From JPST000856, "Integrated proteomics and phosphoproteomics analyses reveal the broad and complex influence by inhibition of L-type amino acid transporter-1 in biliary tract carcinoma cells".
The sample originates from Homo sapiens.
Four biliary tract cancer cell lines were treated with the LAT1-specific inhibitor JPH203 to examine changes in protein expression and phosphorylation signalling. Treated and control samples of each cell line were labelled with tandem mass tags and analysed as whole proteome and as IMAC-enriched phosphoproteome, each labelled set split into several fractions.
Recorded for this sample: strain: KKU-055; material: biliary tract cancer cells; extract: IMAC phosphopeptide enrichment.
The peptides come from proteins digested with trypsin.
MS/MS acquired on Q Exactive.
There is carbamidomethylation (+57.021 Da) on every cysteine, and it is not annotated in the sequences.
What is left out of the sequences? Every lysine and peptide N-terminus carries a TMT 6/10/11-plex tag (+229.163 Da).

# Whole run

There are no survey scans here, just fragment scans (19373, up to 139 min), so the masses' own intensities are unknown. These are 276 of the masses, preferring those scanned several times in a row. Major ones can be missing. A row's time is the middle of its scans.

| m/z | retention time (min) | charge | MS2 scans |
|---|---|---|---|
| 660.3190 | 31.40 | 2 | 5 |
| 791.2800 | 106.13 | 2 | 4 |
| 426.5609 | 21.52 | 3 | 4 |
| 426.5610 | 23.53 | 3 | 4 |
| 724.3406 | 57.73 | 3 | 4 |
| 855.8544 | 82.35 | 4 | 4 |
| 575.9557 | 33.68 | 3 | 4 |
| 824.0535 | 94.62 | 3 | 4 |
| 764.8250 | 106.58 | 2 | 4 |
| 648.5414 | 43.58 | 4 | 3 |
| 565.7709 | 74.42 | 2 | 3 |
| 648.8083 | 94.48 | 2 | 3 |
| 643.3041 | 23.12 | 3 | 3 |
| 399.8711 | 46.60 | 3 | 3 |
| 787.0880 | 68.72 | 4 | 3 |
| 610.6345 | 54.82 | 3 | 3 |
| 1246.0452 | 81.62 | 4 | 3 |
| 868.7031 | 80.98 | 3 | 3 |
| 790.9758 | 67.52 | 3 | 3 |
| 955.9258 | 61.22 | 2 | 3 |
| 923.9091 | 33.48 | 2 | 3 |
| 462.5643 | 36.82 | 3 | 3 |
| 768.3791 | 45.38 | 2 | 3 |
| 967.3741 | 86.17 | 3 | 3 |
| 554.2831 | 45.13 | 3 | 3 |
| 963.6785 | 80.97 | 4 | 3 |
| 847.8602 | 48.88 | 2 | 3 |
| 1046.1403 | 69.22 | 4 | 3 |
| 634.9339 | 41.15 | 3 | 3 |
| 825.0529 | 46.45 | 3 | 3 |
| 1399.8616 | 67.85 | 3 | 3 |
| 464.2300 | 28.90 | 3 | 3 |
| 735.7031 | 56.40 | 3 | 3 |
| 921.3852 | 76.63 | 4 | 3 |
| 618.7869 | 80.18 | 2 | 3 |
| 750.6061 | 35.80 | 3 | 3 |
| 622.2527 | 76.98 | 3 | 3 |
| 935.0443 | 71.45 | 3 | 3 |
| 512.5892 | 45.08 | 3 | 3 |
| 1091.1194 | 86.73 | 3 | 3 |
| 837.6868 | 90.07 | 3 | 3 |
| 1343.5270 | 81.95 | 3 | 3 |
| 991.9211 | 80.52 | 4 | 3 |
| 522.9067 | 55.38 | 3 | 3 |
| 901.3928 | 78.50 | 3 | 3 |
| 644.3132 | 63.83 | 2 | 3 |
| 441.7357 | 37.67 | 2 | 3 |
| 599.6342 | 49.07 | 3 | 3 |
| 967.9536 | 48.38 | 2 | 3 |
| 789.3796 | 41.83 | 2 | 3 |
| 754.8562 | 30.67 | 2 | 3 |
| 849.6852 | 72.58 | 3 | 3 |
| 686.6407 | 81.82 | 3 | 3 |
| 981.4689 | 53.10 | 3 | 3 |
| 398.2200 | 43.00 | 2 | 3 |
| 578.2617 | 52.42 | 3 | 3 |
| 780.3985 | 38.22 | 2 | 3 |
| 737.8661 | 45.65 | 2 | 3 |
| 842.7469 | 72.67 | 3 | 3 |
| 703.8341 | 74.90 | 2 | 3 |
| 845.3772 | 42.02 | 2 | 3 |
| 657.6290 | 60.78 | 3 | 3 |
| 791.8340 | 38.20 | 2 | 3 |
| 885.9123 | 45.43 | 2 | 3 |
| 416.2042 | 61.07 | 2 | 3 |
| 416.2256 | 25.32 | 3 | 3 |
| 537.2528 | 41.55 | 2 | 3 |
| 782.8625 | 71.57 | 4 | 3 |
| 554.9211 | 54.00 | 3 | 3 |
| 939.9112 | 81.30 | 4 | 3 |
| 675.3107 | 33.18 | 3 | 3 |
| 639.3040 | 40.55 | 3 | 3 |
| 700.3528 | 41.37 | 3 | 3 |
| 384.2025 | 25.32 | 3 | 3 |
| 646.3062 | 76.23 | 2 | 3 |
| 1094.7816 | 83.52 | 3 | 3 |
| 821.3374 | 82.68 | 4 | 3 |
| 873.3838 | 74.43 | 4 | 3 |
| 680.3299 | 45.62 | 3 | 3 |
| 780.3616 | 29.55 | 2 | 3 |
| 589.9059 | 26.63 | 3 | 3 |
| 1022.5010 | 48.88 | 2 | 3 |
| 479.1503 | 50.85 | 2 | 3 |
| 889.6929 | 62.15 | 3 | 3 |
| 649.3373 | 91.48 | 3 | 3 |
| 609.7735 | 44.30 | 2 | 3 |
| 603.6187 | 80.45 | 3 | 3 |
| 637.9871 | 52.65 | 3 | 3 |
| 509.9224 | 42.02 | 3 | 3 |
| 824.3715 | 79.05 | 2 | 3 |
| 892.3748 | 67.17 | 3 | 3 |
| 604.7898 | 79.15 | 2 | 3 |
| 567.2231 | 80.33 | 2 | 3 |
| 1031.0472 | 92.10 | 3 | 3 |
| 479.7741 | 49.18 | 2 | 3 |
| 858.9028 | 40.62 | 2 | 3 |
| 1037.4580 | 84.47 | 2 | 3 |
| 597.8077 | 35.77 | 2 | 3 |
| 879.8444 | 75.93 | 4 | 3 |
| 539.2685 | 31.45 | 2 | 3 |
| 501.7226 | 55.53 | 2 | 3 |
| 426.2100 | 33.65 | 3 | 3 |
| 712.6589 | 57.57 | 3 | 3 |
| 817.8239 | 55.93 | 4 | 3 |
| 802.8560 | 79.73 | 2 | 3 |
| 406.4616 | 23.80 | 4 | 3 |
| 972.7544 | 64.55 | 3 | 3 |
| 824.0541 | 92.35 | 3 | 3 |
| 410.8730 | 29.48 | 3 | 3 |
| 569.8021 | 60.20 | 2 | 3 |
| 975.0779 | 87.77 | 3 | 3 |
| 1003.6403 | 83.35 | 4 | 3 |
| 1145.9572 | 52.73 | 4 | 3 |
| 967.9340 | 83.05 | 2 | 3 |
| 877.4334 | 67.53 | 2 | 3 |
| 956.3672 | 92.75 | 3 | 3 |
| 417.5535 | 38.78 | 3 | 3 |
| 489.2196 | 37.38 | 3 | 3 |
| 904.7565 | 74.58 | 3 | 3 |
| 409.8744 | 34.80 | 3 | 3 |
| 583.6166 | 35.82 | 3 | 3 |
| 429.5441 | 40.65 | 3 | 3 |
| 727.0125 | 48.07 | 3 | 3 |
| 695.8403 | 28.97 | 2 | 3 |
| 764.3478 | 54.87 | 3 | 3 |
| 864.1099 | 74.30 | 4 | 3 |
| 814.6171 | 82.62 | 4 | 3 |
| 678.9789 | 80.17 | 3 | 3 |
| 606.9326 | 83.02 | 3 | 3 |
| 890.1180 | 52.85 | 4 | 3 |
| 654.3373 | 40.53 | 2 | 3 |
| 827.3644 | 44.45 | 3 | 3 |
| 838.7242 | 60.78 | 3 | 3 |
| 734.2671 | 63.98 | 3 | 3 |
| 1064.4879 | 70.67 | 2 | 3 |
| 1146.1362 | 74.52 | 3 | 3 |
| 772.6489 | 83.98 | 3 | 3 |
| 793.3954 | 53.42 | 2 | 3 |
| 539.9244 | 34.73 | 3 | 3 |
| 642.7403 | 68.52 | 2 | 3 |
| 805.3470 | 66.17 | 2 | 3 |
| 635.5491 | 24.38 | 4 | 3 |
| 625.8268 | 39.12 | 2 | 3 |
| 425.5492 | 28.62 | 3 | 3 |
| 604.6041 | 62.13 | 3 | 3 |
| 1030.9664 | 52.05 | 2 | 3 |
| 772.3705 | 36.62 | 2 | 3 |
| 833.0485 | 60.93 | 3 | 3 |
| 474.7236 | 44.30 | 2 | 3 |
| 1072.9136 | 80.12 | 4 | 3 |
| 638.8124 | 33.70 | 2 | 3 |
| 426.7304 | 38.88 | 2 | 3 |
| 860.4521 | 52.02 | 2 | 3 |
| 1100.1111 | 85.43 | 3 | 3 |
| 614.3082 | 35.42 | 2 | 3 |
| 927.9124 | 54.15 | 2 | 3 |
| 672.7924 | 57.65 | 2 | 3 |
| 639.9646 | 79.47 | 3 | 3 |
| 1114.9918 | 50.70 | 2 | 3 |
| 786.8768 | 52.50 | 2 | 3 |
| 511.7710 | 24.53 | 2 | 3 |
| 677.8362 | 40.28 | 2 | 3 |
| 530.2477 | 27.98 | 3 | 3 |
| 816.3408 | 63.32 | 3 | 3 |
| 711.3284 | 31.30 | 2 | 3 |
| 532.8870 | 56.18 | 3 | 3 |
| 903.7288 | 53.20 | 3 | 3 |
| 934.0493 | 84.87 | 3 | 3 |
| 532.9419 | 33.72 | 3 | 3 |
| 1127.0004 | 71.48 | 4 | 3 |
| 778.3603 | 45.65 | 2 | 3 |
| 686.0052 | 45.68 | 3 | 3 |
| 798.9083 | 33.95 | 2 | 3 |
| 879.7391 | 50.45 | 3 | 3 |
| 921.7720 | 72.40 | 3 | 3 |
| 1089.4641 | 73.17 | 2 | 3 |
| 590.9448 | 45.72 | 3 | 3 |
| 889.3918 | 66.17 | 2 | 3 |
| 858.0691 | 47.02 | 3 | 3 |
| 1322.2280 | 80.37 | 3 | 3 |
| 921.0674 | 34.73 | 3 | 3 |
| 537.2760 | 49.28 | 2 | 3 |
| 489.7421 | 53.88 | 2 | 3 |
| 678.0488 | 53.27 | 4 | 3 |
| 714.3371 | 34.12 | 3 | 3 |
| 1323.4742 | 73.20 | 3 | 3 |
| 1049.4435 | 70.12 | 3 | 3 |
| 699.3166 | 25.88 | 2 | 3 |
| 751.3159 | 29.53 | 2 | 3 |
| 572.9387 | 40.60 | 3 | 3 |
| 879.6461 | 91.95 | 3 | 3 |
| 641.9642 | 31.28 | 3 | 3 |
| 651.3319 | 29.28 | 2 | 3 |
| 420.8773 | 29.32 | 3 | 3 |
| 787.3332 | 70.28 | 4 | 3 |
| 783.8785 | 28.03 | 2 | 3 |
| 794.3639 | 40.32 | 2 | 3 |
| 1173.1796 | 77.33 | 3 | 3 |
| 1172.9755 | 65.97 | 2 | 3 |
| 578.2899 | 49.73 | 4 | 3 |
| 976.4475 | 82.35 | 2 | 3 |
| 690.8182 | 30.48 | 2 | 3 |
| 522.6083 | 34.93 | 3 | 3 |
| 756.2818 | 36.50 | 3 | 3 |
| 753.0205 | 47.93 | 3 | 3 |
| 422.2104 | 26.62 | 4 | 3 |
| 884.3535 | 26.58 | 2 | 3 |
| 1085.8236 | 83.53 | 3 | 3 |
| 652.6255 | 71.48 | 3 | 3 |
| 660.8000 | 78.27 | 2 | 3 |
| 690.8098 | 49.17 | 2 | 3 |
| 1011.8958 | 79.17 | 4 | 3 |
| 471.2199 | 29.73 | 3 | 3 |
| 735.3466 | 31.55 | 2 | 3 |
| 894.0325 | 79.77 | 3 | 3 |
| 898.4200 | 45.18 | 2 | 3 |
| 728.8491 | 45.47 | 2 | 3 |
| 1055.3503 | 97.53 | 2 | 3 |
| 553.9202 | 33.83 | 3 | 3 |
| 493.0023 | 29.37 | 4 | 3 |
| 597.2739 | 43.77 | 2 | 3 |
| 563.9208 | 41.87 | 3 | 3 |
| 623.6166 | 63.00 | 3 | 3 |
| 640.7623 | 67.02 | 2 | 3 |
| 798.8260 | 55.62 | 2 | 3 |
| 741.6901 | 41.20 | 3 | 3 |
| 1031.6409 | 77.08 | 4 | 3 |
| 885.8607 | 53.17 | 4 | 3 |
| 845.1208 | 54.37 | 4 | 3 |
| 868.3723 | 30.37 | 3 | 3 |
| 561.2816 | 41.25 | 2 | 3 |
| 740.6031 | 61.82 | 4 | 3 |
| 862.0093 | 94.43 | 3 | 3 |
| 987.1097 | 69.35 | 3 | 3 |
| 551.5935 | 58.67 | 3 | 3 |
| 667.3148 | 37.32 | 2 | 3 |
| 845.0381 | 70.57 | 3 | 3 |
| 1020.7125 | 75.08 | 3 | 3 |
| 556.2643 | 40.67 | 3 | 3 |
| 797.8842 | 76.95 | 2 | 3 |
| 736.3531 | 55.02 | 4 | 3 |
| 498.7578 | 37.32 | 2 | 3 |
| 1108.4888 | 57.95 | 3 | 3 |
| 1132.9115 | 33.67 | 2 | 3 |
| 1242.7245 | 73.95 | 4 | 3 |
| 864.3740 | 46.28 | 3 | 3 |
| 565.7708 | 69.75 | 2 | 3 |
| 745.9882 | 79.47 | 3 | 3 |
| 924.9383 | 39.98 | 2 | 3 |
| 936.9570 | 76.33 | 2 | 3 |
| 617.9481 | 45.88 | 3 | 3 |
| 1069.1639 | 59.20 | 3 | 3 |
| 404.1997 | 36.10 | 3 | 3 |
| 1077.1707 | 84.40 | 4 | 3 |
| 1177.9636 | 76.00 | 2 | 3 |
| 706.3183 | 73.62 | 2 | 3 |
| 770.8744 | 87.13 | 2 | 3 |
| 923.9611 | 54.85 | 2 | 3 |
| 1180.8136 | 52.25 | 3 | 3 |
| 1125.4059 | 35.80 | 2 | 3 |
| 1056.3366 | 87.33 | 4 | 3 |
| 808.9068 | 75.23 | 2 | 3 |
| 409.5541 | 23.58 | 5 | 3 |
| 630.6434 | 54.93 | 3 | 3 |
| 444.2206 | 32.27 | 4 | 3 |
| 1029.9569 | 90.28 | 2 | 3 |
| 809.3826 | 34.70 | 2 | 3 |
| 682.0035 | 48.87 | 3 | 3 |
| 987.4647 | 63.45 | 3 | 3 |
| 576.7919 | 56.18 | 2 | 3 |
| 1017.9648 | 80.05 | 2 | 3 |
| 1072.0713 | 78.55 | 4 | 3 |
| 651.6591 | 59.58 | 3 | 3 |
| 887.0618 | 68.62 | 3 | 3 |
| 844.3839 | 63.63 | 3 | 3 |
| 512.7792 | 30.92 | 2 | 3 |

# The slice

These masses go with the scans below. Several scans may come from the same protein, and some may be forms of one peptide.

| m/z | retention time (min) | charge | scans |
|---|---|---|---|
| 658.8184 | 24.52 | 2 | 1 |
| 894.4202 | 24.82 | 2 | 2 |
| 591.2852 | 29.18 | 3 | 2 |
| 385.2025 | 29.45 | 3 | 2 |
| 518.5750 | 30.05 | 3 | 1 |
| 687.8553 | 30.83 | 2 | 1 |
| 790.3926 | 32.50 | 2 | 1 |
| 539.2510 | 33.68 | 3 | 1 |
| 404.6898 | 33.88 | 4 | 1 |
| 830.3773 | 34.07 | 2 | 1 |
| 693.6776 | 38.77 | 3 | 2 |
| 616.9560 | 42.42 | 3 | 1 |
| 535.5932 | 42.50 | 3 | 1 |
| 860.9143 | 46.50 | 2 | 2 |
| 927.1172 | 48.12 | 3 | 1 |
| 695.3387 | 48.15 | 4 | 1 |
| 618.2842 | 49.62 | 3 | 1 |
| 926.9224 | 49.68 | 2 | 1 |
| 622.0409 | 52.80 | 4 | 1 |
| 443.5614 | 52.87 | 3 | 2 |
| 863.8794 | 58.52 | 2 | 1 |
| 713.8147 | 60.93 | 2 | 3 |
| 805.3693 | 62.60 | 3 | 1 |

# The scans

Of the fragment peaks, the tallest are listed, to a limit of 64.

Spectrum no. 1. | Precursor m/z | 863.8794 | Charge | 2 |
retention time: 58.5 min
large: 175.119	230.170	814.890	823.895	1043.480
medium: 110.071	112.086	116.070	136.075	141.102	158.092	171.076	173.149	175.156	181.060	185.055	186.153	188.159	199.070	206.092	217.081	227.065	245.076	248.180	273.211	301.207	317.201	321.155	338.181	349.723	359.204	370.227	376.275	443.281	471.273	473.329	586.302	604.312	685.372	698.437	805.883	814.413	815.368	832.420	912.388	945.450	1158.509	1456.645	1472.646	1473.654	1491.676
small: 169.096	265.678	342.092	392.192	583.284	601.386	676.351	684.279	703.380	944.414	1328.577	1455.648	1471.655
Fragment assignments: y(1) +R at 175.119, y(2) +Y at 338.181, y(5) +SSA at 583.284, y(7) +MT at 815.368, y(8) +E at 944.414, y(9) +V at 1043.480, y(10) +D at 1158.509, b(1) +A at 301.207, b(4) +S[Phospho]TD at 684.279, b(6) +VE at 912.388, y(1)-NH3 at 158.092, y(2)-NH3 at 321.155, y(3)-NH3 at 392.192, y(12)-H3PO4 at 1328.577, b(2)-H3PO4 at 370.227, b(3)-H3PO4 at 471.273, b(4)-H3PO4 at 586.302, b(5)-H3PO4 at 685.372, b(6)-H3PO4 at 814.413, b(7)-H3PO4 at 945.450, a(1) at 273.211, prec-H3PO4^2 at 814.890, TD-H2O internal at 199.070, TD internal at 217.081, imm. R-NH3 at 112.086, imm. Y at 136.075, tag ion at 230.170
Top hit: AS[Phospho]TDVEMTSSAYR (fairly high); alternatively AST[Phospho]DVEMTSSAYR (very low)
Too few site-determining ions to place the modification firmly.
From: Histone-lysine N-methyltransferase NSD3 (NSD3, Q9BZ95)

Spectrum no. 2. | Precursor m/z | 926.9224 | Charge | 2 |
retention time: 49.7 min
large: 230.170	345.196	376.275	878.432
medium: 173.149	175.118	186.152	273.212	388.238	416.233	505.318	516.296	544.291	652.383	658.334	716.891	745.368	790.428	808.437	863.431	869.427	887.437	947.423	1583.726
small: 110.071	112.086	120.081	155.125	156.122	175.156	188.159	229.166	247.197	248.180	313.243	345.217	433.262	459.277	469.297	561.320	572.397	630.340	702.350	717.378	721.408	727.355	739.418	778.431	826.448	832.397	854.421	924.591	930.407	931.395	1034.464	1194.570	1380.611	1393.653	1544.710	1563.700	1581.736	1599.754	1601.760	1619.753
Fragment assignments: y(1) +K at 376.275, y(2) +E at 505.318, y(3) +F at 652.383, b(1) +D at 345.196, b(2) +A at 416.233, b(3) +Q at 544.291, b(4) +N at 658.334, b(5) +S at 745.368, b(6) +S at 832.397, b(7) +D at 947.423, b(8) +S at 1034.464, y(4)-H3PO4 at 721.408, y(5)-H3PO4 at 808.437, b(5)-H2O at 727.355, a(2) at 388.238, a(3) at 516.296, a(4) at 630.340, imm. F at 120.081, tag ion at 230.170
Top hit: DAQNSSDSS[Phospho]FEK (medium); alternatively DAQNSSDS[Phospho]SFEK (very low)
Too few site-determining ions to place the modification firmly.
From: ATPase family AAA domain-containing protein 2 (ATAD2, Q6PL18)

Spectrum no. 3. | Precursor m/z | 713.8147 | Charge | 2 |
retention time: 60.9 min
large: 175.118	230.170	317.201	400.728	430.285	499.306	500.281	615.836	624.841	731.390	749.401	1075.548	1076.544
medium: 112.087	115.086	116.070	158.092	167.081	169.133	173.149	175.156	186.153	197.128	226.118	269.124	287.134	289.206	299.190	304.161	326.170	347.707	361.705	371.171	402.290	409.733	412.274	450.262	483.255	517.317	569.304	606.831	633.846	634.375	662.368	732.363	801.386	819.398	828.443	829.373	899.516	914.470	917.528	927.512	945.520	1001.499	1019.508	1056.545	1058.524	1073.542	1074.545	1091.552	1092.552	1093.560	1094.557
Fragment assignments: y(1) +R at 175.118, y(2) +E at 304.161, y(4) +PV at 500.281, b(1) +S at 317.201, b(2) +L at 430.285, y(1)-NH3 at 158.092, y(2)-NH3 at 287.134, y(4)-NH3 at 483.255, y(5)-H3PO4 at 569.304, y(6)-H3PO4 at 732.363, b(2)-H2O at 412.274, b(3)-H3PO4 at 499.306, b(4)-H3PO4 at 662.368, b(5)-H3PO4 at 829.373, a(1) at 289.206, a(2) at 402.290, PVE internal at 326.170, imm. R-NH3 at 112.087, tag ion at 230.170
Top hit: SLS[Phospho]YS[Phospho]PVER (fairly high)
From: Serine/arginine repetitive matrix protein 2 (SRRM2, Q9UQ35)

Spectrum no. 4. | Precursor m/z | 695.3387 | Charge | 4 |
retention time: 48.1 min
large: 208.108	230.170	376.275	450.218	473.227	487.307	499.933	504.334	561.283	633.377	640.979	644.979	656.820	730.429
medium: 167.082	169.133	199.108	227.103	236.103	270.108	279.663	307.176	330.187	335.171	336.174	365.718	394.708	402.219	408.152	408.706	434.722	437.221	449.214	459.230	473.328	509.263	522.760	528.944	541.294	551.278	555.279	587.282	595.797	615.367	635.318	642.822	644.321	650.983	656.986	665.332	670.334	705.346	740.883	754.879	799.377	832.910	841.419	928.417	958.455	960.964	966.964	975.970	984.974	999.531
Fragment assignments: y(1) +K at 376.275, y(2) +Q at 504.334, y(3) +E at 633.377, y(4) +P at 730.429, y(4)^2 at 365.718, y(7) +PGD at 999.531, b(2) +GD at 402.219, b(3)^2 +R at 279.663, b(5)^2 +EE at 408.706, b(6)^2 +E at 473.227, b(7)^2 +V at 522.760, b(8)^2 +E at 587.282, b(9)^2 +R at 665.332, b(11)^3 +PV at 509.263, y(2)-NH3 at 487.307, y(3)-H2O at 615.367, b(3)-NH3 at 541.294, b(4)-NH3 at 670.334, b(5)-NH3 at 799.377, b(6)-NH3 at 928.417, b(9)-NH3^2 at 656.820, b(10)-NH3^2 at 705.346, b(11)-NH3^2 at 754.879, b(13)-H3PO4^2 at 841.419, b(16)-H3PO4^2 at 975.970, PE-CO internal at 199.108, PE internal at 227.103, PGD internal at 270.108, tag ion at 230.170
Top hit: GDREEEVERPVSS[Phospho]PGDPEQK (medium); alternatively GDREEEVERPVS[Phospho]SPGDPEQK (very low)
Too few site-determining ions to place the modification firmly.
From: Zinc finger ZZ-type and EF-hand domain-containing protein 1 (ZZEF1, O43149)

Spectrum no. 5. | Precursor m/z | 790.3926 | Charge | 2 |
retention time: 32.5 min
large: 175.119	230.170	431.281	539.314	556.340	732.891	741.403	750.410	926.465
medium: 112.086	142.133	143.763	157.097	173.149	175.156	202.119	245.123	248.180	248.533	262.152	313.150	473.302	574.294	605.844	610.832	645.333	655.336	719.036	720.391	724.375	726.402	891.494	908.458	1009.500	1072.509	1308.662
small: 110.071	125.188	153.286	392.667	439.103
Fragment assignments: y(1) +R at 175.119, y(2) +S at 262.152, y(5) +PSQ at 574.294, y(6) +A at 645.333, y(9) +PPS at 926.465, b(2) +SR at 473.302, y(2)-NH3 at 245.123, y(9)-H2O at 908.458, y(10)-H3PO4 at 1009.500, b(3)-H3PO4 at 556.340, b(10)-H3PO4^2 at 610.832, prec-H3PO4^2 at 741.403, PSQ internal at 313.150, imm. R-NH3 at 112.086, tag ion at 230.170
Top hit: SRT[Phospho]PPSAPSQSR (high)
From: Serine/arginine repetitive matrix protein 2 (SRRM2, Q9UQ35)

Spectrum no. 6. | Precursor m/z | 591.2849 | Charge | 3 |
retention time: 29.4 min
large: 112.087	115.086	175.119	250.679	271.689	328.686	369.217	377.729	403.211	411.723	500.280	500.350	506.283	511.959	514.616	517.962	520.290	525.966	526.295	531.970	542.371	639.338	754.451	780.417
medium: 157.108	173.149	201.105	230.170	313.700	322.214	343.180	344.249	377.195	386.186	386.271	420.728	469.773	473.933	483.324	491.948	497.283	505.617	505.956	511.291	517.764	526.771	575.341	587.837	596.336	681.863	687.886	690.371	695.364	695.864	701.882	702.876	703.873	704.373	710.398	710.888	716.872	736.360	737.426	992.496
Fragment assignments: y(1) +R at 175.119, y(3) +PM at 403.211, y(5)^2 +PR at 328.686, b(1) +R at 386.271, b(2) +R at 542.371, b(2)^2 at 271.689, y(1)-H2O at 157.108, y(3)-NH3 at 386.186, y(5)-NH3 at 639.338, y(7)-H3PO4^2 at 411.723, b(4)-H3PO4 at 754.451, b(4)-H3PO4^2 at 377.729, imm. R-NH3 at 112.087, tag ion at 230.170
Top hit: RRET[Phospho]PS[Phospho]PRPMR (high)
From: Serine/arginine repetitive matrix protein 2 (SRRM2, Q9UQ35)

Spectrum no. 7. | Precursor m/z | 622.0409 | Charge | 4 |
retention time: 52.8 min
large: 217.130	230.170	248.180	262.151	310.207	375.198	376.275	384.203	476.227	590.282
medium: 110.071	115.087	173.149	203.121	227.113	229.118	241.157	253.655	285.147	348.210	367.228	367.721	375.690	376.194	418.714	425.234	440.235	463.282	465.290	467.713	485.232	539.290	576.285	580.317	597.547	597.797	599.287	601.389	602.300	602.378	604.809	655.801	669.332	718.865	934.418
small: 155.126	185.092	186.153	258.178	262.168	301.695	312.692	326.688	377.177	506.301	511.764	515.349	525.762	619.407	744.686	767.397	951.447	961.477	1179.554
Fragment assignments: y(1) +K at 376.275, y(3) +SR at 619.407, y(3)^2 at 310.207, y(4)^2 +D at 367.721, y(5)^2 +D at 425.234, y(7)^2 +VE at 539.290, y(8)^2 +M at 604.809, y(9)^2 +E at 669.332, y(10)^2 +V at 718.865, b(1) +H at 367.228, b(2)^2 +R at 262.168, b(3)^2 +E at 326.688, b(4) +D at 767.397, b(4)^2 at 384.203, y(2)-NH3 at 515.349, y(2)-NH3^2 at 258.178, y(3)-NH3 at 602.378, y(3)-NH3^2 at 301.695, y(6)-NH3 at 961.477, b(2)-NH3 at 506.301, b(2)-NH3^2 at 253.655, b(4)-H2O^2 at 375.198, b(4)-NH3^2 at 375.690, b(5)-H3PO4^2 at 418.714, b(6)-H3PO4 at 951.447, b(6)-H3PO4^2 at 476.227, b(7)-H3PO4^2 at 525.762, b(8)-H3PO4 at 1179.554, b(8)-H3PO4^2 at 590.282, b(9)-H3PO4^2 at 655.801, prec-H3PO4^4 at 597.547, VE internal at 229.118, imm. H at 110.071, tag ion at 230.170, prec-H3PO4^4 isotope at 597.797
Top hit: HREDS[Phospho]DVEMVEDDSRK (high)
From: DNA mismatch repair protein Mlh1 (MLH1, P40692)

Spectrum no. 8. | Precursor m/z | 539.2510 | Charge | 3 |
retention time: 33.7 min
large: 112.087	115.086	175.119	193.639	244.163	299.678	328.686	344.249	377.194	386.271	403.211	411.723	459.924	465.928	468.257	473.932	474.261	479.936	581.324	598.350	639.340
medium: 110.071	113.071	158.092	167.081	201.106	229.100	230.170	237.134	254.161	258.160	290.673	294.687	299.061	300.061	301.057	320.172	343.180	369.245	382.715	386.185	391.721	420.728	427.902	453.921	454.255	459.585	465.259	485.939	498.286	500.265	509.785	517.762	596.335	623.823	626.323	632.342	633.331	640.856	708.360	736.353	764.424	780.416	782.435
Relative to scan 6, the neutral mass is about 156.10 Da lighter. Shared peaks include that scan's b(1), y(1), y(3) and y(5)^2. Shifted by that mass, divided by the ion's charge: scan 6's b(2)^2 to 193.639 (b(1)^2 here).
Fragment assignments: y(1) +R at 175.119, y(3) +PM at 403.211, y(5)^2 +PR at 328.686, b(1) +R at 386.271, b(1)^2 at 193.639, b(2)^2 +E at 258.160, y(1)-NH3 at 158.092, y(3)-NH3 at 386.185, y(5)-NH3 at 639.340, y(5)-NH3^2 at 320.172, y(7)-H3PO4^2 at 411.723, b(2)-NH3 at 498.286, b(3)-H3PO4 at 598.350, b(3)-H3PO4^2 at 299.678, imm. R-NH3 at 112.087, tag ion at 230.170
Top hit: RET[Phospho]PS[Phospho]PRPMR (high)
From: Serine/arginine repetitive matrix protein 2 (SRRM2, Q9UQ35)

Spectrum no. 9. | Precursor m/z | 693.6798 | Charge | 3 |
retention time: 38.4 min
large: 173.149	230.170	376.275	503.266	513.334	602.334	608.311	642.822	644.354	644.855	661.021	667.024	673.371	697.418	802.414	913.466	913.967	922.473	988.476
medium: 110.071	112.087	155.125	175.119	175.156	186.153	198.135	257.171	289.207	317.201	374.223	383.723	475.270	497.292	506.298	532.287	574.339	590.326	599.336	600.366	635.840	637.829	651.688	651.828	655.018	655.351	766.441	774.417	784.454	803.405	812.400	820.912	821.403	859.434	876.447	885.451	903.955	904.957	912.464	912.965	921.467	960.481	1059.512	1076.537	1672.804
Fragment assignments: y(1) +K at 376.275, y(2) +H at 513.334, y(2)^2 at 257.171, y(3) +S at 600.366, y(4) +P at 697.418, b(1) +S at 317.201, b(2) +G at 374.223, b(3) +E at 503.266, b(4) +V at 602.334, b(5) +A at 673.371, b(6) +E at 802.414, b(7) +G at 859.434, b(8) +E at 988.476, b(9) +A at 1059.512, b(10)^2 +R at 608.311, y(5)-H3PO4 at 766.441, y(5)-H3PO4^2 at 383.723, y(7)-H3PO4^2 at 497.292, y(9)-H3PO4^2 at 590.326, b(11)-H3PO4^2 at 642.822, a(1) at 289.207, a(3) at 475.270, a(4) at 574.339, a(6) at 774.417, a(8) at 960.481, prec-H3PO4^3 at 661.021, imm. H at 110.071, imm. R-NH3 at 112.087, tag ion at 230.170
Top hit: SGEVAEGEARS[Phospho]PSHK (high)
From: E3 SUMO-protein ligase CBX4 (CBX4, O00257)

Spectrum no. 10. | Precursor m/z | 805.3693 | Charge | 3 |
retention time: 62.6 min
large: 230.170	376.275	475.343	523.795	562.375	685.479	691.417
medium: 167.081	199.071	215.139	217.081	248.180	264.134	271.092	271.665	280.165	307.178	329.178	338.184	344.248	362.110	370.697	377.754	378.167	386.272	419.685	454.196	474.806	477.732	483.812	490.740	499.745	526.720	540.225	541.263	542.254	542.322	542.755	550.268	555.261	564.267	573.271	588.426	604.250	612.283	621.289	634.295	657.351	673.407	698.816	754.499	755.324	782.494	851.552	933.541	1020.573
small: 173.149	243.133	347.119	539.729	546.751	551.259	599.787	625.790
Fragment assignments: y(1) +K at 376.275, y(2) +V at 475.343, y(3) +S at 562.375, y(4) +E at 691.417, y(6) +EI at 933.541, y(7) +S at 1020.573, b(1) +R at 386.272, b(4) +S[Phospho]SD at 755.324, b(4)^2 at 378.167, y(4)-H2O at 673.407, b(3)-H3PO4 at 542.322, b(3)-H3PO4^2 at 271.665, b(4)-H3PO4 at 657.351, b(4)-H3PO4^2 at 329.178, b(5)-H3PO4^2 at 419.685, SE-H2O internal at 199.071, EI-CO internal at 215.139, SE internal at 217.081, EI internal at 243.133, tag ion at 230.170
Top hit: RS[Phospho]SDT[Phospho]SGNEASEIESVK (low); alternatively RSS[Phospho]DT[Phospho]SGNEASEIESVK (low); alternatively RS[Phospho]SDTS[Phospho]GNEASEIESVK (very low)
Too few site-determining ions to place the modification firmly.
From: Centromere protein U (CENPU, Q71F23)

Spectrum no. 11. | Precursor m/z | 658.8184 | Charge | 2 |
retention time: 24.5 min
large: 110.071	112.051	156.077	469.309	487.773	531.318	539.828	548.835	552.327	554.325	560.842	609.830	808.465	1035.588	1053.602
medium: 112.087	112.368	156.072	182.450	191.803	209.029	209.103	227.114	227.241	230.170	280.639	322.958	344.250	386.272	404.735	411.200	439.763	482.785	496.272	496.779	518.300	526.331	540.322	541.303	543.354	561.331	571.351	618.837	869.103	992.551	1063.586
Fragment assignments: y(1) +H at 156.077, y(2) +A at 227.114, y(4) +PS at 411.200, b(1) +R at 386.272, b(3) +GQ at 571.351, y(2)-H2O at 209.103, b(3)-NH3 at 554.325, b(6)-H3PO4 at 808.465, b(6)-H3PO4^2 at 404.735, b(8)-H3PO4 at 992.551, b(8)-H3PO4^2 at 496.779, b(9)-H3PO4 at 1063.586, a(3) at 543.354, prec-H3PO4^2 at 609.830, imm. H at 110.071, imm. R-NH3 at 112.087, tag ion at 230.170
Top hit: RGQPAS[Phospho]PSAH (high)
From: Transcription cofactor vestigial-like protein 4 (VGLL4, Q14135)

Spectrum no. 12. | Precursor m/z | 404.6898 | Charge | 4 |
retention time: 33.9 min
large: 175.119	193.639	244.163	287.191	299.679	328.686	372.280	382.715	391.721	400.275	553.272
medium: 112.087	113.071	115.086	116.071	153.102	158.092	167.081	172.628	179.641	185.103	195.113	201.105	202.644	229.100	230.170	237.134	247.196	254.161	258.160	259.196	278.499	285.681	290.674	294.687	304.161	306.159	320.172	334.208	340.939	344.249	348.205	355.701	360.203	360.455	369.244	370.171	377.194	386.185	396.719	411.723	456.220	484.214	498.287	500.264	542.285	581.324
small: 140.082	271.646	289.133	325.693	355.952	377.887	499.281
Same neutral mass as scan 8, in a different charge state and at about the same time. Shared peaks include that scan's b(1)^2, b(2)^2, y(1) and y(5)^2.
Fragment assignments: y(1) +R at 175.119, y(2) +M at 306.159, y(5)^2 +PRP at 328.686, b(1)^2 +R at 193.639, b(2)^2 +E at 258.160, y(1)-NH3 at 158.092, y(2)-NH3 at 289.133, y(3)-NH3 at 386.185, y(4)-NH3 at 542.285, y(4)-NH3^2 at 271.646, y(5)-NH3^2 at 320.172, y(7)-H3PO4^2 at 411.723, b(2)-NH3 at 498.287, b(3)-H3PO4^2 at 299.679, b(4)-H3PO4^2 at 348.205, imm. R-NH3 at 112.087, tag ion at 230.170
Top hit: RET[Phospho]PS[Phospho]PRPMR (high)
From: Serine/arginine repetitive matrix protein 2 (SRRM2, Q9UQ35)

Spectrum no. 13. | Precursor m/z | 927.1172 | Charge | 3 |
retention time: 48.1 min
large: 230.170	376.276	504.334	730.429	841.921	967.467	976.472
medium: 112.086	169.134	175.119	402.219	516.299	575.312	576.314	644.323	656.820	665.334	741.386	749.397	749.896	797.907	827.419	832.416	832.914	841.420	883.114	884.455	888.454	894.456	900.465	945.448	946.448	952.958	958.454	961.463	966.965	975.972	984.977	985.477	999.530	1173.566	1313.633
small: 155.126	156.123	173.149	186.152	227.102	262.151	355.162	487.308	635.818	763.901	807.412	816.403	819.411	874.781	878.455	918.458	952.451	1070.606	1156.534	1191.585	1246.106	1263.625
Fragment assignments: y(1) +K at 376.276, y(2) +Q at 504.334, y(4) +PE at 730.429, y(7) +PGD at 999.530, b(2) +GD at 402.219, b(5) +REE at 816.403, b(6) +E at 945.448, b(8) +VE at 1173.566, b(9)^2 +R at 665.334, y(2)-NH3 at 487.308, b(8)-NH3 at 1156.534, b(9)-NH3^2 at 656.820, b(12)-H2O^2 at 797.907, b(13)-H3PO4^2 at 841.420, b(15)-H3PO4^2 at 918.458, b(16)-H3PO4^2 at 975.972, PEQ internal at 355.162, imm. R-NH3 at 112.086, tag ion at 230.170, b(13)-H3PO4^2 isotope at 841.921, b(6) isotope at 946.448, b(16)-H3PO4^2 isotope at 976.472
Top hit: GDREEEVERPVSS[Phospho]PGDPEQK isolated at M+1 (low); alternatively GDREEEVERPVS[Phospho]SPGDPEQK isolated at M+1 (low)
Too few site-determining ions to place the modification firmly.
From: Zinc finger ZZ-type and EF-hand domain-containing protein 1 (ZZEF1, O43149)

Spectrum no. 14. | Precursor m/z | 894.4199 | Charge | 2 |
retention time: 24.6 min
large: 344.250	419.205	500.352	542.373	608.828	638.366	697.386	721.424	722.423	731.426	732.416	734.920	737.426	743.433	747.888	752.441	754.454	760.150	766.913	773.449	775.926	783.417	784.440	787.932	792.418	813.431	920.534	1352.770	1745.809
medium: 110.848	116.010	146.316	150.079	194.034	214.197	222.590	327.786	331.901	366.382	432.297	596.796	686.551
Fragment assignments: y(3) +PM[Oxidation]R at 419.205, b(2) +RR at 542.373, b(4)-H3PO4 at 754.454
Top hit: RRET[Phospho]PS[Phospho]PRPM[Oxidation]R (fairly high)
From: Serine/arginine repetitive matrix protein 2 (SRRM2, Q9UQ35)

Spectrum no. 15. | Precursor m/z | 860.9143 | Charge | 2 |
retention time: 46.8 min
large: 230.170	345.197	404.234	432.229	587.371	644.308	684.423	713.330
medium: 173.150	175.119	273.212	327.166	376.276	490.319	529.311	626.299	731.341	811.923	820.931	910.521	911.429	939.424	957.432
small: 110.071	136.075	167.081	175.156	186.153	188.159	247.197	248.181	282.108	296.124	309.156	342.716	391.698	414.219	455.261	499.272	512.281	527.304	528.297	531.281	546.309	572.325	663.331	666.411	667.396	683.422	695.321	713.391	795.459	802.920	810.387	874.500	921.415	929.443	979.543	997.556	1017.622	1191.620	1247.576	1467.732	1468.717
Fragment assignments: y(1) +K at 376.276, y(2) +N at 490.319, y(3) +P at 587.371, y(4) +P at 684.423, y(6) +PE at 910.521, b(1) +D at 345.197, b(2) +S at 432.229, b(4) +PD at 644.308, y(4)-H2O at 666.411, y(4)-NH3 at 667.396, y(5)-H2O at 795.459, y(7)-H3PO4 at 979.543, y(9)-H3PO4 at 1191.620, b(2)-H2O at 414.219, b(4)-H2O at 626.299, b(5)-H3PO4 at 713.330, b(6)-H3PO4 at 810.387, b(7)-H3PO4 at 939.424, b(10)-H3PO4 at 1247.576, a(2) at 404.234, prec-H3PO4^2 at 811.923, PPN internal at 309.156, tag ion at 230.170
Top hit: DSPDS[Phospho]PEPPNK (high)
From: Integrator complex subunit 13 (INTS13, Q9NVM9)

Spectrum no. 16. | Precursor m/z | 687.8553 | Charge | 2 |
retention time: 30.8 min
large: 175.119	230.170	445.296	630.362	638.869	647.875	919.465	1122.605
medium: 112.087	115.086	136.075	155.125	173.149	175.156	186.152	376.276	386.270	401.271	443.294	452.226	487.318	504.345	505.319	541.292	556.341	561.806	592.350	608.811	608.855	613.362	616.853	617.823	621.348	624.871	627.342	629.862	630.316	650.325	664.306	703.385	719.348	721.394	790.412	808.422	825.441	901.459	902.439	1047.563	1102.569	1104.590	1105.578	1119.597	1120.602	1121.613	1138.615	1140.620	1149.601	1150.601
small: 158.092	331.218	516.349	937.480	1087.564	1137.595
Fragment assignments: y(1) +K at 376.276, y(2) +E at 505.319, y(3) +S at 592.350, y(4) +E at 721.394, b(1) +T at 331.218, b(2) +R at 487.318, y(4)-H2O at 703.385, y(5)-H3PO4 at 790.412, b(3)-H3PO4 at 556.341, b(6)-H3PO4 at 901.459, prec-H3PO4^2 at 638.869, imm. R-NH3 at 112.087, tag ion at 230.170
Top hit: TRS[Phospho]ESEK (high)
From: Histone-lysine N-methyltransferase NSD3 (NSD3, Q9BZ95) (or a close relative)

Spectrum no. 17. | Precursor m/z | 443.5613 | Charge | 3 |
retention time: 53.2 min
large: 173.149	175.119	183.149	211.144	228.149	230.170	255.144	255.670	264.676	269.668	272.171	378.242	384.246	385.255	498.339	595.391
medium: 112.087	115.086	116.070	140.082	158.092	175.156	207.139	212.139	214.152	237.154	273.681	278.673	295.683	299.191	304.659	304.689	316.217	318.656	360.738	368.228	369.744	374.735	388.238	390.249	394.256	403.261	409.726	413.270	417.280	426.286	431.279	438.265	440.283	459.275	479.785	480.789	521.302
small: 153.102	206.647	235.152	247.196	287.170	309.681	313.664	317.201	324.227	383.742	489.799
Fragment assignments: y(1) +R at 175.119, y(2) +P at 272.171, y(3) +L at 385.255, y(4) +L at 498.339, y(5) +P at 595.391, y(1)-NH3 at 158.092, y(2)-NH3 at 255.144, y(3)-NH3 at 368.228, b(2)-H3PO4^2 at 228.149, b(3)-H3PO4^2 at 318.656, PLL internal at 324.227, imm. R-NH3 at 112.087, tag ion at 230.170
Top hit: S[Phospho]RT[Phospho]PLLPR (high)
From: Serine/arginine repetitive matrix protein 2 (SRRM2, Q9UQ35)

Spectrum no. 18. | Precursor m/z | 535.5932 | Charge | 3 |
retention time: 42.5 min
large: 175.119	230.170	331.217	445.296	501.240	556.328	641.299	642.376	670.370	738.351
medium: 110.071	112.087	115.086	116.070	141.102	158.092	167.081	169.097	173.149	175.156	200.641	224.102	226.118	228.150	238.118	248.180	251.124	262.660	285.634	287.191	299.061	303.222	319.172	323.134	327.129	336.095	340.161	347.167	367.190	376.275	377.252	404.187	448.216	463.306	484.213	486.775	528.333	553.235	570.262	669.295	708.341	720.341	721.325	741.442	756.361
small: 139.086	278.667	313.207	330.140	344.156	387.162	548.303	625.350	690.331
Fragment assignments: y(1) +R at 175.119, y(3) +GD at 347.167, y(4) +G at 404.187, y(5) +P at 501.240, y(5)^2 at 251.124, b(1) +T at 331.217, b(3) +PQ at 556.328, b(4) +N at 670.370, y(1)-NH3 at 158.092, y(3)-NH3 at 330.140, y(4)-NH3 at 387.162, y(5)-NH3 at 484.213, y(6)-H3PO4 at 570.262, y(6)-H3PO4^2 at 285.634, y(7)-H3PO4 at 641.299, y(8)-H3PO4 at 738.351, a(1) at 303.222, a(3) at 528.333, a(4) at 642.376, PA-CO internal at 141.102, PA internal at 169.097, PQ internal at 226.118, PGGD internal at 327.129, PAS[Phospho] internal at 336.095, PQN internal at 340.161, imm. R-NH3 at 112.087, tag ion at 230.170
Top hit: TPQNVPAS[Phospho]PGGDR (high)
From: DNA-binding protein RFX7 (RFX7, Q2KHR2)

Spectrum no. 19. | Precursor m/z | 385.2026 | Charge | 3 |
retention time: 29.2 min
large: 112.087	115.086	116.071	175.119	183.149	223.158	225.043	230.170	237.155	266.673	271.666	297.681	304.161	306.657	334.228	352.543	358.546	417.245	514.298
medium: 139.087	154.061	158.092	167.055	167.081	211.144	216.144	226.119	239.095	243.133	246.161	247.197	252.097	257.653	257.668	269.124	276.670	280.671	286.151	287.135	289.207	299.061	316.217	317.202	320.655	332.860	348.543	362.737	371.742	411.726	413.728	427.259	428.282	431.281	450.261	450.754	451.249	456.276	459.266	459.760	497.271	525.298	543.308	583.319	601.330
Fragment assignments: y(1) +R at 175.119, y(2) +E at 304.161, y(3) +I at 417.245, y(4) +P at 514.298, y(4)^2 at 257.653, b(1) +S at 317.202, b(2)^2 +R at 237.155, b(3)^2 +S[Phospho] at 320.655, y(1)-NH3 at 158.092, y(2)-H2O at 286.151, y(2)-NH3 at 287.135, y(4)-NH3 at 497.271, y(5)-H3PO4 at 583.319, b(2)-NH3 at 456.276, b(3)-H3PO4^2 at 271.666, a(1) at 289.207, prec-H3PO4^3 at 352.543, PI-CO internal at 183.149, PI internal at 211.144, IE internal at 243.133, imm. R-NH3 at 112.087, tag ion at 230.170
Top hit: SRS[Phospho]PIER (high)
From: Transcription cofactor vestigial-like protein 4 (VGLL4, Q14135)

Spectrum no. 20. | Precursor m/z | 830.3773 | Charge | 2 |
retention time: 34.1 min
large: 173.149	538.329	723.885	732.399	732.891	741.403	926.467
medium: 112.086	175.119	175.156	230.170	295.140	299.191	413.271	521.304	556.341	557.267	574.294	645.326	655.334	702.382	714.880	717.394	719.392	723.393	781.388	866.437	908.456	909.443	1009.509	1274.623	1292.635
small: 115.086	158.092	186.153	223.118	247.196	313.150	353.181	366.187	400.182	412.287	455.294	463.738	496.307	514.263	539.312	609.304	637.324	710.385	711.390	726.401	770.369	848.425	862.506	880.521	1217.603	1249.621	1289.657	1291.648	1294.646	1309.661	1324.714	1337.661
Compared with scan 5, this peptide measures about 79.97 Da heavier. Shared peaks include scan 5's y(1), y(5), y(6) and y(9).
Fragment assignments: y(1) +R at 175.119, y(5) at 574.294, y(6) +A at 645.326, y(9) +PPS at 926.467, y(9)^2 at 463.738, y(1)-NH3 at 158.092, y(5)-NH3 at 557.267, y(9)-H2O at 908.456, y(9)-NH3 at 909.443, y(10)-H3PO4 at 1009.509, b(2)-H3PO4 at 455.294, prec-H3PO4^2 at 781.388, PSQ-H2O internal at 295.140, PSQ internal at 313.150, PPSA internal at 353.181, PSQS internal at 400.182, imm. R-NH3 at 112.086, tag ion at 230.170
Top hit: S[Phospho]RT[Phospho]PPSAPSQSR (medium); alternatively S[Phospho]RTPPS[Phospho]APSQSR (very low)
Too few site-determining ions to place the modification firmly.
From: Serine/arginine repetitive matrix protein 2 (SRRM2, Q9UQ35)

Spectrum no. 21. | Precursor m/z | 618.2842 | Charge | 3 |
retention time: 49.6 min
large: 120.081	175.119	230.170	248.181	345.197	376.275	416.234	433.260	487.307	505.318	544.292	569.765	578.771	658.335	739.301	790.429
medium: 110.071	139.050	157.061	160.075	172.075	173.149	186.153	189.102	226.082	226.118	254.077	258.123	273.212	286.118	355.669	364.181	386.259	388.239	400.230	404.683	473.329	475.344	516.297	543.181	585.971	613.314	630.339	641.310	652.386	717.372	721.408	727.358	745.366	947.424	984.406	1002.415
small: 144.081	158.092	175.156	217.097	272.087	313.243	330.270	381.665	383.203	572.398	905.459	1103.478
Fragment assignments: y(1) +K at 376.275, y(2) +E at 505.318, y(3) +F at 652.386, b(1) +D at 345.197, b(2) +A at 416.234, b(3) +Q at 544.292, b(4) +N at 658.335, b(5) +S at 745.366, b(7) +SD at 947.424, y(2)-H2O at 487.307, y(4)-H3PO4 at 721.408, b(4)-NH3 at 641.310, b(5)-H2O at 727.358, b(9)-H3PO4 at 1103.478, a(2) at 388.239, a(3) at 516.297, a(4) at 630.339, a(5) at 717.372, imm. F at 120.081, tag ion at 230.170
Top hit: DAQNSSDSS[Phospho]FEK (medium); alternatively DAQNSSDS[Phospho]SFEK (very low)
Too few site-determining ions to place the modification firmly.
From: ATPase family AAA domain-containing protein 2 (ATAD2, Q6PL18)

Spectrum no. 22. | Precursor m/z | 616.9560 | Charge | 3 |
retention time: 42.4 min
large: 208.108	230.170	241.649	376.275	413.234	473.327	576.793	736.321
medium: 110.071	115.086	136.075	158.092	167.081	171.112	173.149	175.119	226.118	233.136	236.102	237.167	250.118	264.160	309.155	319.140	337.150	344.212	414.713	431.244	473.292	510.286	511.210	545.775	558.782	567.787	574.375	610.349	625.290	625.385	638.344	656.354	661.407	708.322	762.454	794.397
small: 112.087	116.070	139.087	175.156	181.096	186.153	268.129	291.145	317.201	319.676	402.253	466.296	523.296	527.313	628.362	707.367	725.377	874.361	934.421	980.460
Fragment assignments: y(1) +K at 376.275, y(2) +P at 473.327, y(2)^2 at 237.167, y(3) +T at 574.375, y(4) +S at 661.407, y(5) +T at 762.454, b(1) +N at 344.212, b(2) +S[Phospho] at 511.210, b(4) +PQ at 736.321, b(2)-H3PO4 at 413.234, b(3)-H3PO4 at 510.286, b(4)-H3PO4 at 638.344, b(5)-H3PO4 at 725.377, a(4) at 708.322, PQ internal at 226.118, tag ion at 230.170
Top hit: NS[Phospho]PQSS[Phospho]PTSTPK (high)
From: Influenza virus NS1A-binding protein (IVNS1ABP, Q9Y6Y0)

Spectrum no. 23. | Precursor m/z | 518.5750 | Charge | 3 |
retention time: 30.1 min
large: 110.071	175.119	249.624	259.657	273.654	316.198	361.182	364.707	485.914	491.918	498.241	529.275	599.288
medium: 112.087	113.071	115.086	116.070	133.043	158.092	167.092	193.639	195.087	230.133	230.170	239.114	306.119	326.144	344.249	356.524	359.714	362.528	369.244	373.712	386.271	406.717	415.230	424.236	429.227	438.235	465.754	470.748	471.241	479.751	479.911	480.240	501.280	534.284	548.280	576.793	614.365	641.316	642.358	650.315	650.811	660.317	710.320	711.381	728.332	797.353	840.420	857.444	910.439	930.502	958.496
Fragment assignments: y(1) +R at 175.119, y(3) +GE at 361.182, y(4) +H at 498.241, y(4)^2 at 249.624, y(5) +T at 599.288, y(6) +E at 728.332, b(1) +R at 386.271, b(1)^2 at 193.639, b(2)^2 +C at 273.654, y(1)-NH3 at 158.092, y(6)-H2O at 710.320, y(7)-H3PO4 at 797.353, y(8)-H3PO4 at 910.439, b(2)-NH3 at 529.275, b(3)-NH3 at 642.358, b(4)-H3PO4^2 at 364.707, b(5)-H3PO4 at 857.444, b(5)-H3PO4^2 at 429.227, b(6)-H3PO4 at 958.496, b(6)-H3PO4^2 at 479.751, b(7)-H3PO4^2 at 548.280, b(8)-H3PO4^2 at 576.793, b(9)-H3PO4^2 at 641.316, prec-H3PO4^3 at 485.914, HG-CO internal at 167.092, HG internal at 195.087, TH internal at 239.114, imm. H at 110.071, imm. R-NH3 at 112.087, imm. C(cam) at 133.043, tag ion at 230.170
Top hit: RCLS[Phospho]ETHGER (high)
From: E3 SUMO-protein ligase CBX4 (CBX4, O00257)

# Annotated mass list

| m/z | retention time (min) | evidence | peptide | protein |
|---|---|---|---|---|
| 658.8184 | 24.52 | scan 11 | RGQPAS[Phospho]PSAH | VGLL4 |
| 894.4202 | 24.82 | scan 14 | RRET[Phospho]PS[Phospho]PRPM[Oxidation]R | SRRM2 |
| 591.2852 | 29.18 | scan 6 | RRET[Phospho]PS[Phospho]PRPMR | SRRM2 |
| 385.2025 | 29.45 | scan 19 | SRS[Phospho]PIER | VGLL4 |
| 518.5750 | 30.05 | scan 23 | RCLS[Phospho]ETHGER | CBX4 |
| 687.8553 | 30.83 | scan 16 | TRS[Phospho]ESEK | NSD3 (or a close relative) |
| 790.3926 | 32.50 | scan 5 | SRT[Phospho]PPSAPSQSR | SRRM2 |
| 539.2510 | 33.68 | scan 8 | RET[Phospho]PS[Phospho]PRPMR | SRRM2 |
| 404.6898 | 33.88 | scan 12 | RET[Phospho]PS[Phospho]PRPMR | SRRM2 |
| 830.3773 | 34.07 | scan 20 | S[Phospho]RT[Phospho]PPSAPSQSR (site uncertain) | SRRM2 |
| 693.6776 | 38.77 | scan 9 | SGEVAEGEARS[Phospho]PSHK | CBX4 |
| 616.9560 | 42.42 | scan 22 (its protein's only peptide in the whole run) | NS[Phospho]PQSS[Phospho]PTSTPK | IVNS1ABP (rests on one peptide) |
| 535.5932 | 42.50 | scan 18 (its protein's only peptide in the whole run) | TPQNVPAS[Phospho]PGGDR | RFX7 (rests on one peptide) |
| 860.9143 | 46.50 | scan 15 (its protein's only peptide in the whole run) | DSPDS[Phospho]PEPPNK | INTS13 (rests on one peptide) |
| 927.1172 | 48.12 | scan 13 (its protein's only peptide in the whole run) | GDREEEVERPVSS[Phospho]PGDPEQK isolated at M+1 (site uncertain) | ZZEF1 (rests on one peptide) |
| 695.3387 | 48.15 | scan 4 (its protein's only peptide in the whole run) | GDREEEVERPVSS[Phospho]PGDPEQK (site uncertain) | ZZEF1 (rests on one peptide) |
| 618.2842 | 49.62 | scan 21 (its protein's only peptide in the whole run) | DAQNSSDSS[Phospho]FEK (site uncertain) | ATAD2 (rests on one peptide) |
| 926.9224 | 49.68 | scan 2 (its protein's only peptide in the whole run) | DAQNSSDSS[Phospho]FEK (site uncertain) | ATAD2 (rests on one peptide) |
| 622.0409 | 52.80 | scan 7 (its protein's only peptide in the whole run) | HREDS[Phospho]DVEMVEDDSRK | MLH1 (rests on one peptide) |
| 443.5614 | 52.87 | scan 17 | S[Phospho]RT[Phospho]PLLPR | SRRM2 |
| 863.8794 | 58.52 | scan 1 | AS[Phospho]TDVEMTSSAYR (site uncertain) | NSD3 |
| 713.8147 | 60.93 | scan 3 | SLS[Phospho]YS[Phospho]PVER | SRRM2 |
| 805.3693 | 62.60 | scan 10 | RS[Phospho]SDT[Phospho]SGNEASEIESVK (site uncertain) | CENPU |

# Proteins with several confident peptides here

- Scans 1 and 16: 2 peptides of Histone-lysine N-methyltransferase NSD3 (NSD3, Q9BZ95). These scans cover residues 583-589 and 636-648 of its 1437 residues. 1 of the peptides could also come from a close relative.
- Scans 3, 5, 6, 8, 12, 14, 17 and 20: 5 peptides of Serine/arginine repetitive matrix protein 2 (SRRM2, Q9UQ35). These scans cover residues 2032-2039, 2407-2418, 2690-2698 and 2735-2745 of its 2752 residues.
- Scans 9 and 23: 2 peptides of E3 SUMO-protein ligase CBX4 (CBX4, O00257). These scans cover residues 281-295 and 412-421 of its 560 residues.
- Scans 11 and 19: 2 peptides of Transcription cofactor vestigial-like protein 4 (VGLL4, Q14135). These scans cover residues 101-107 and 269-278 of its 290 residues.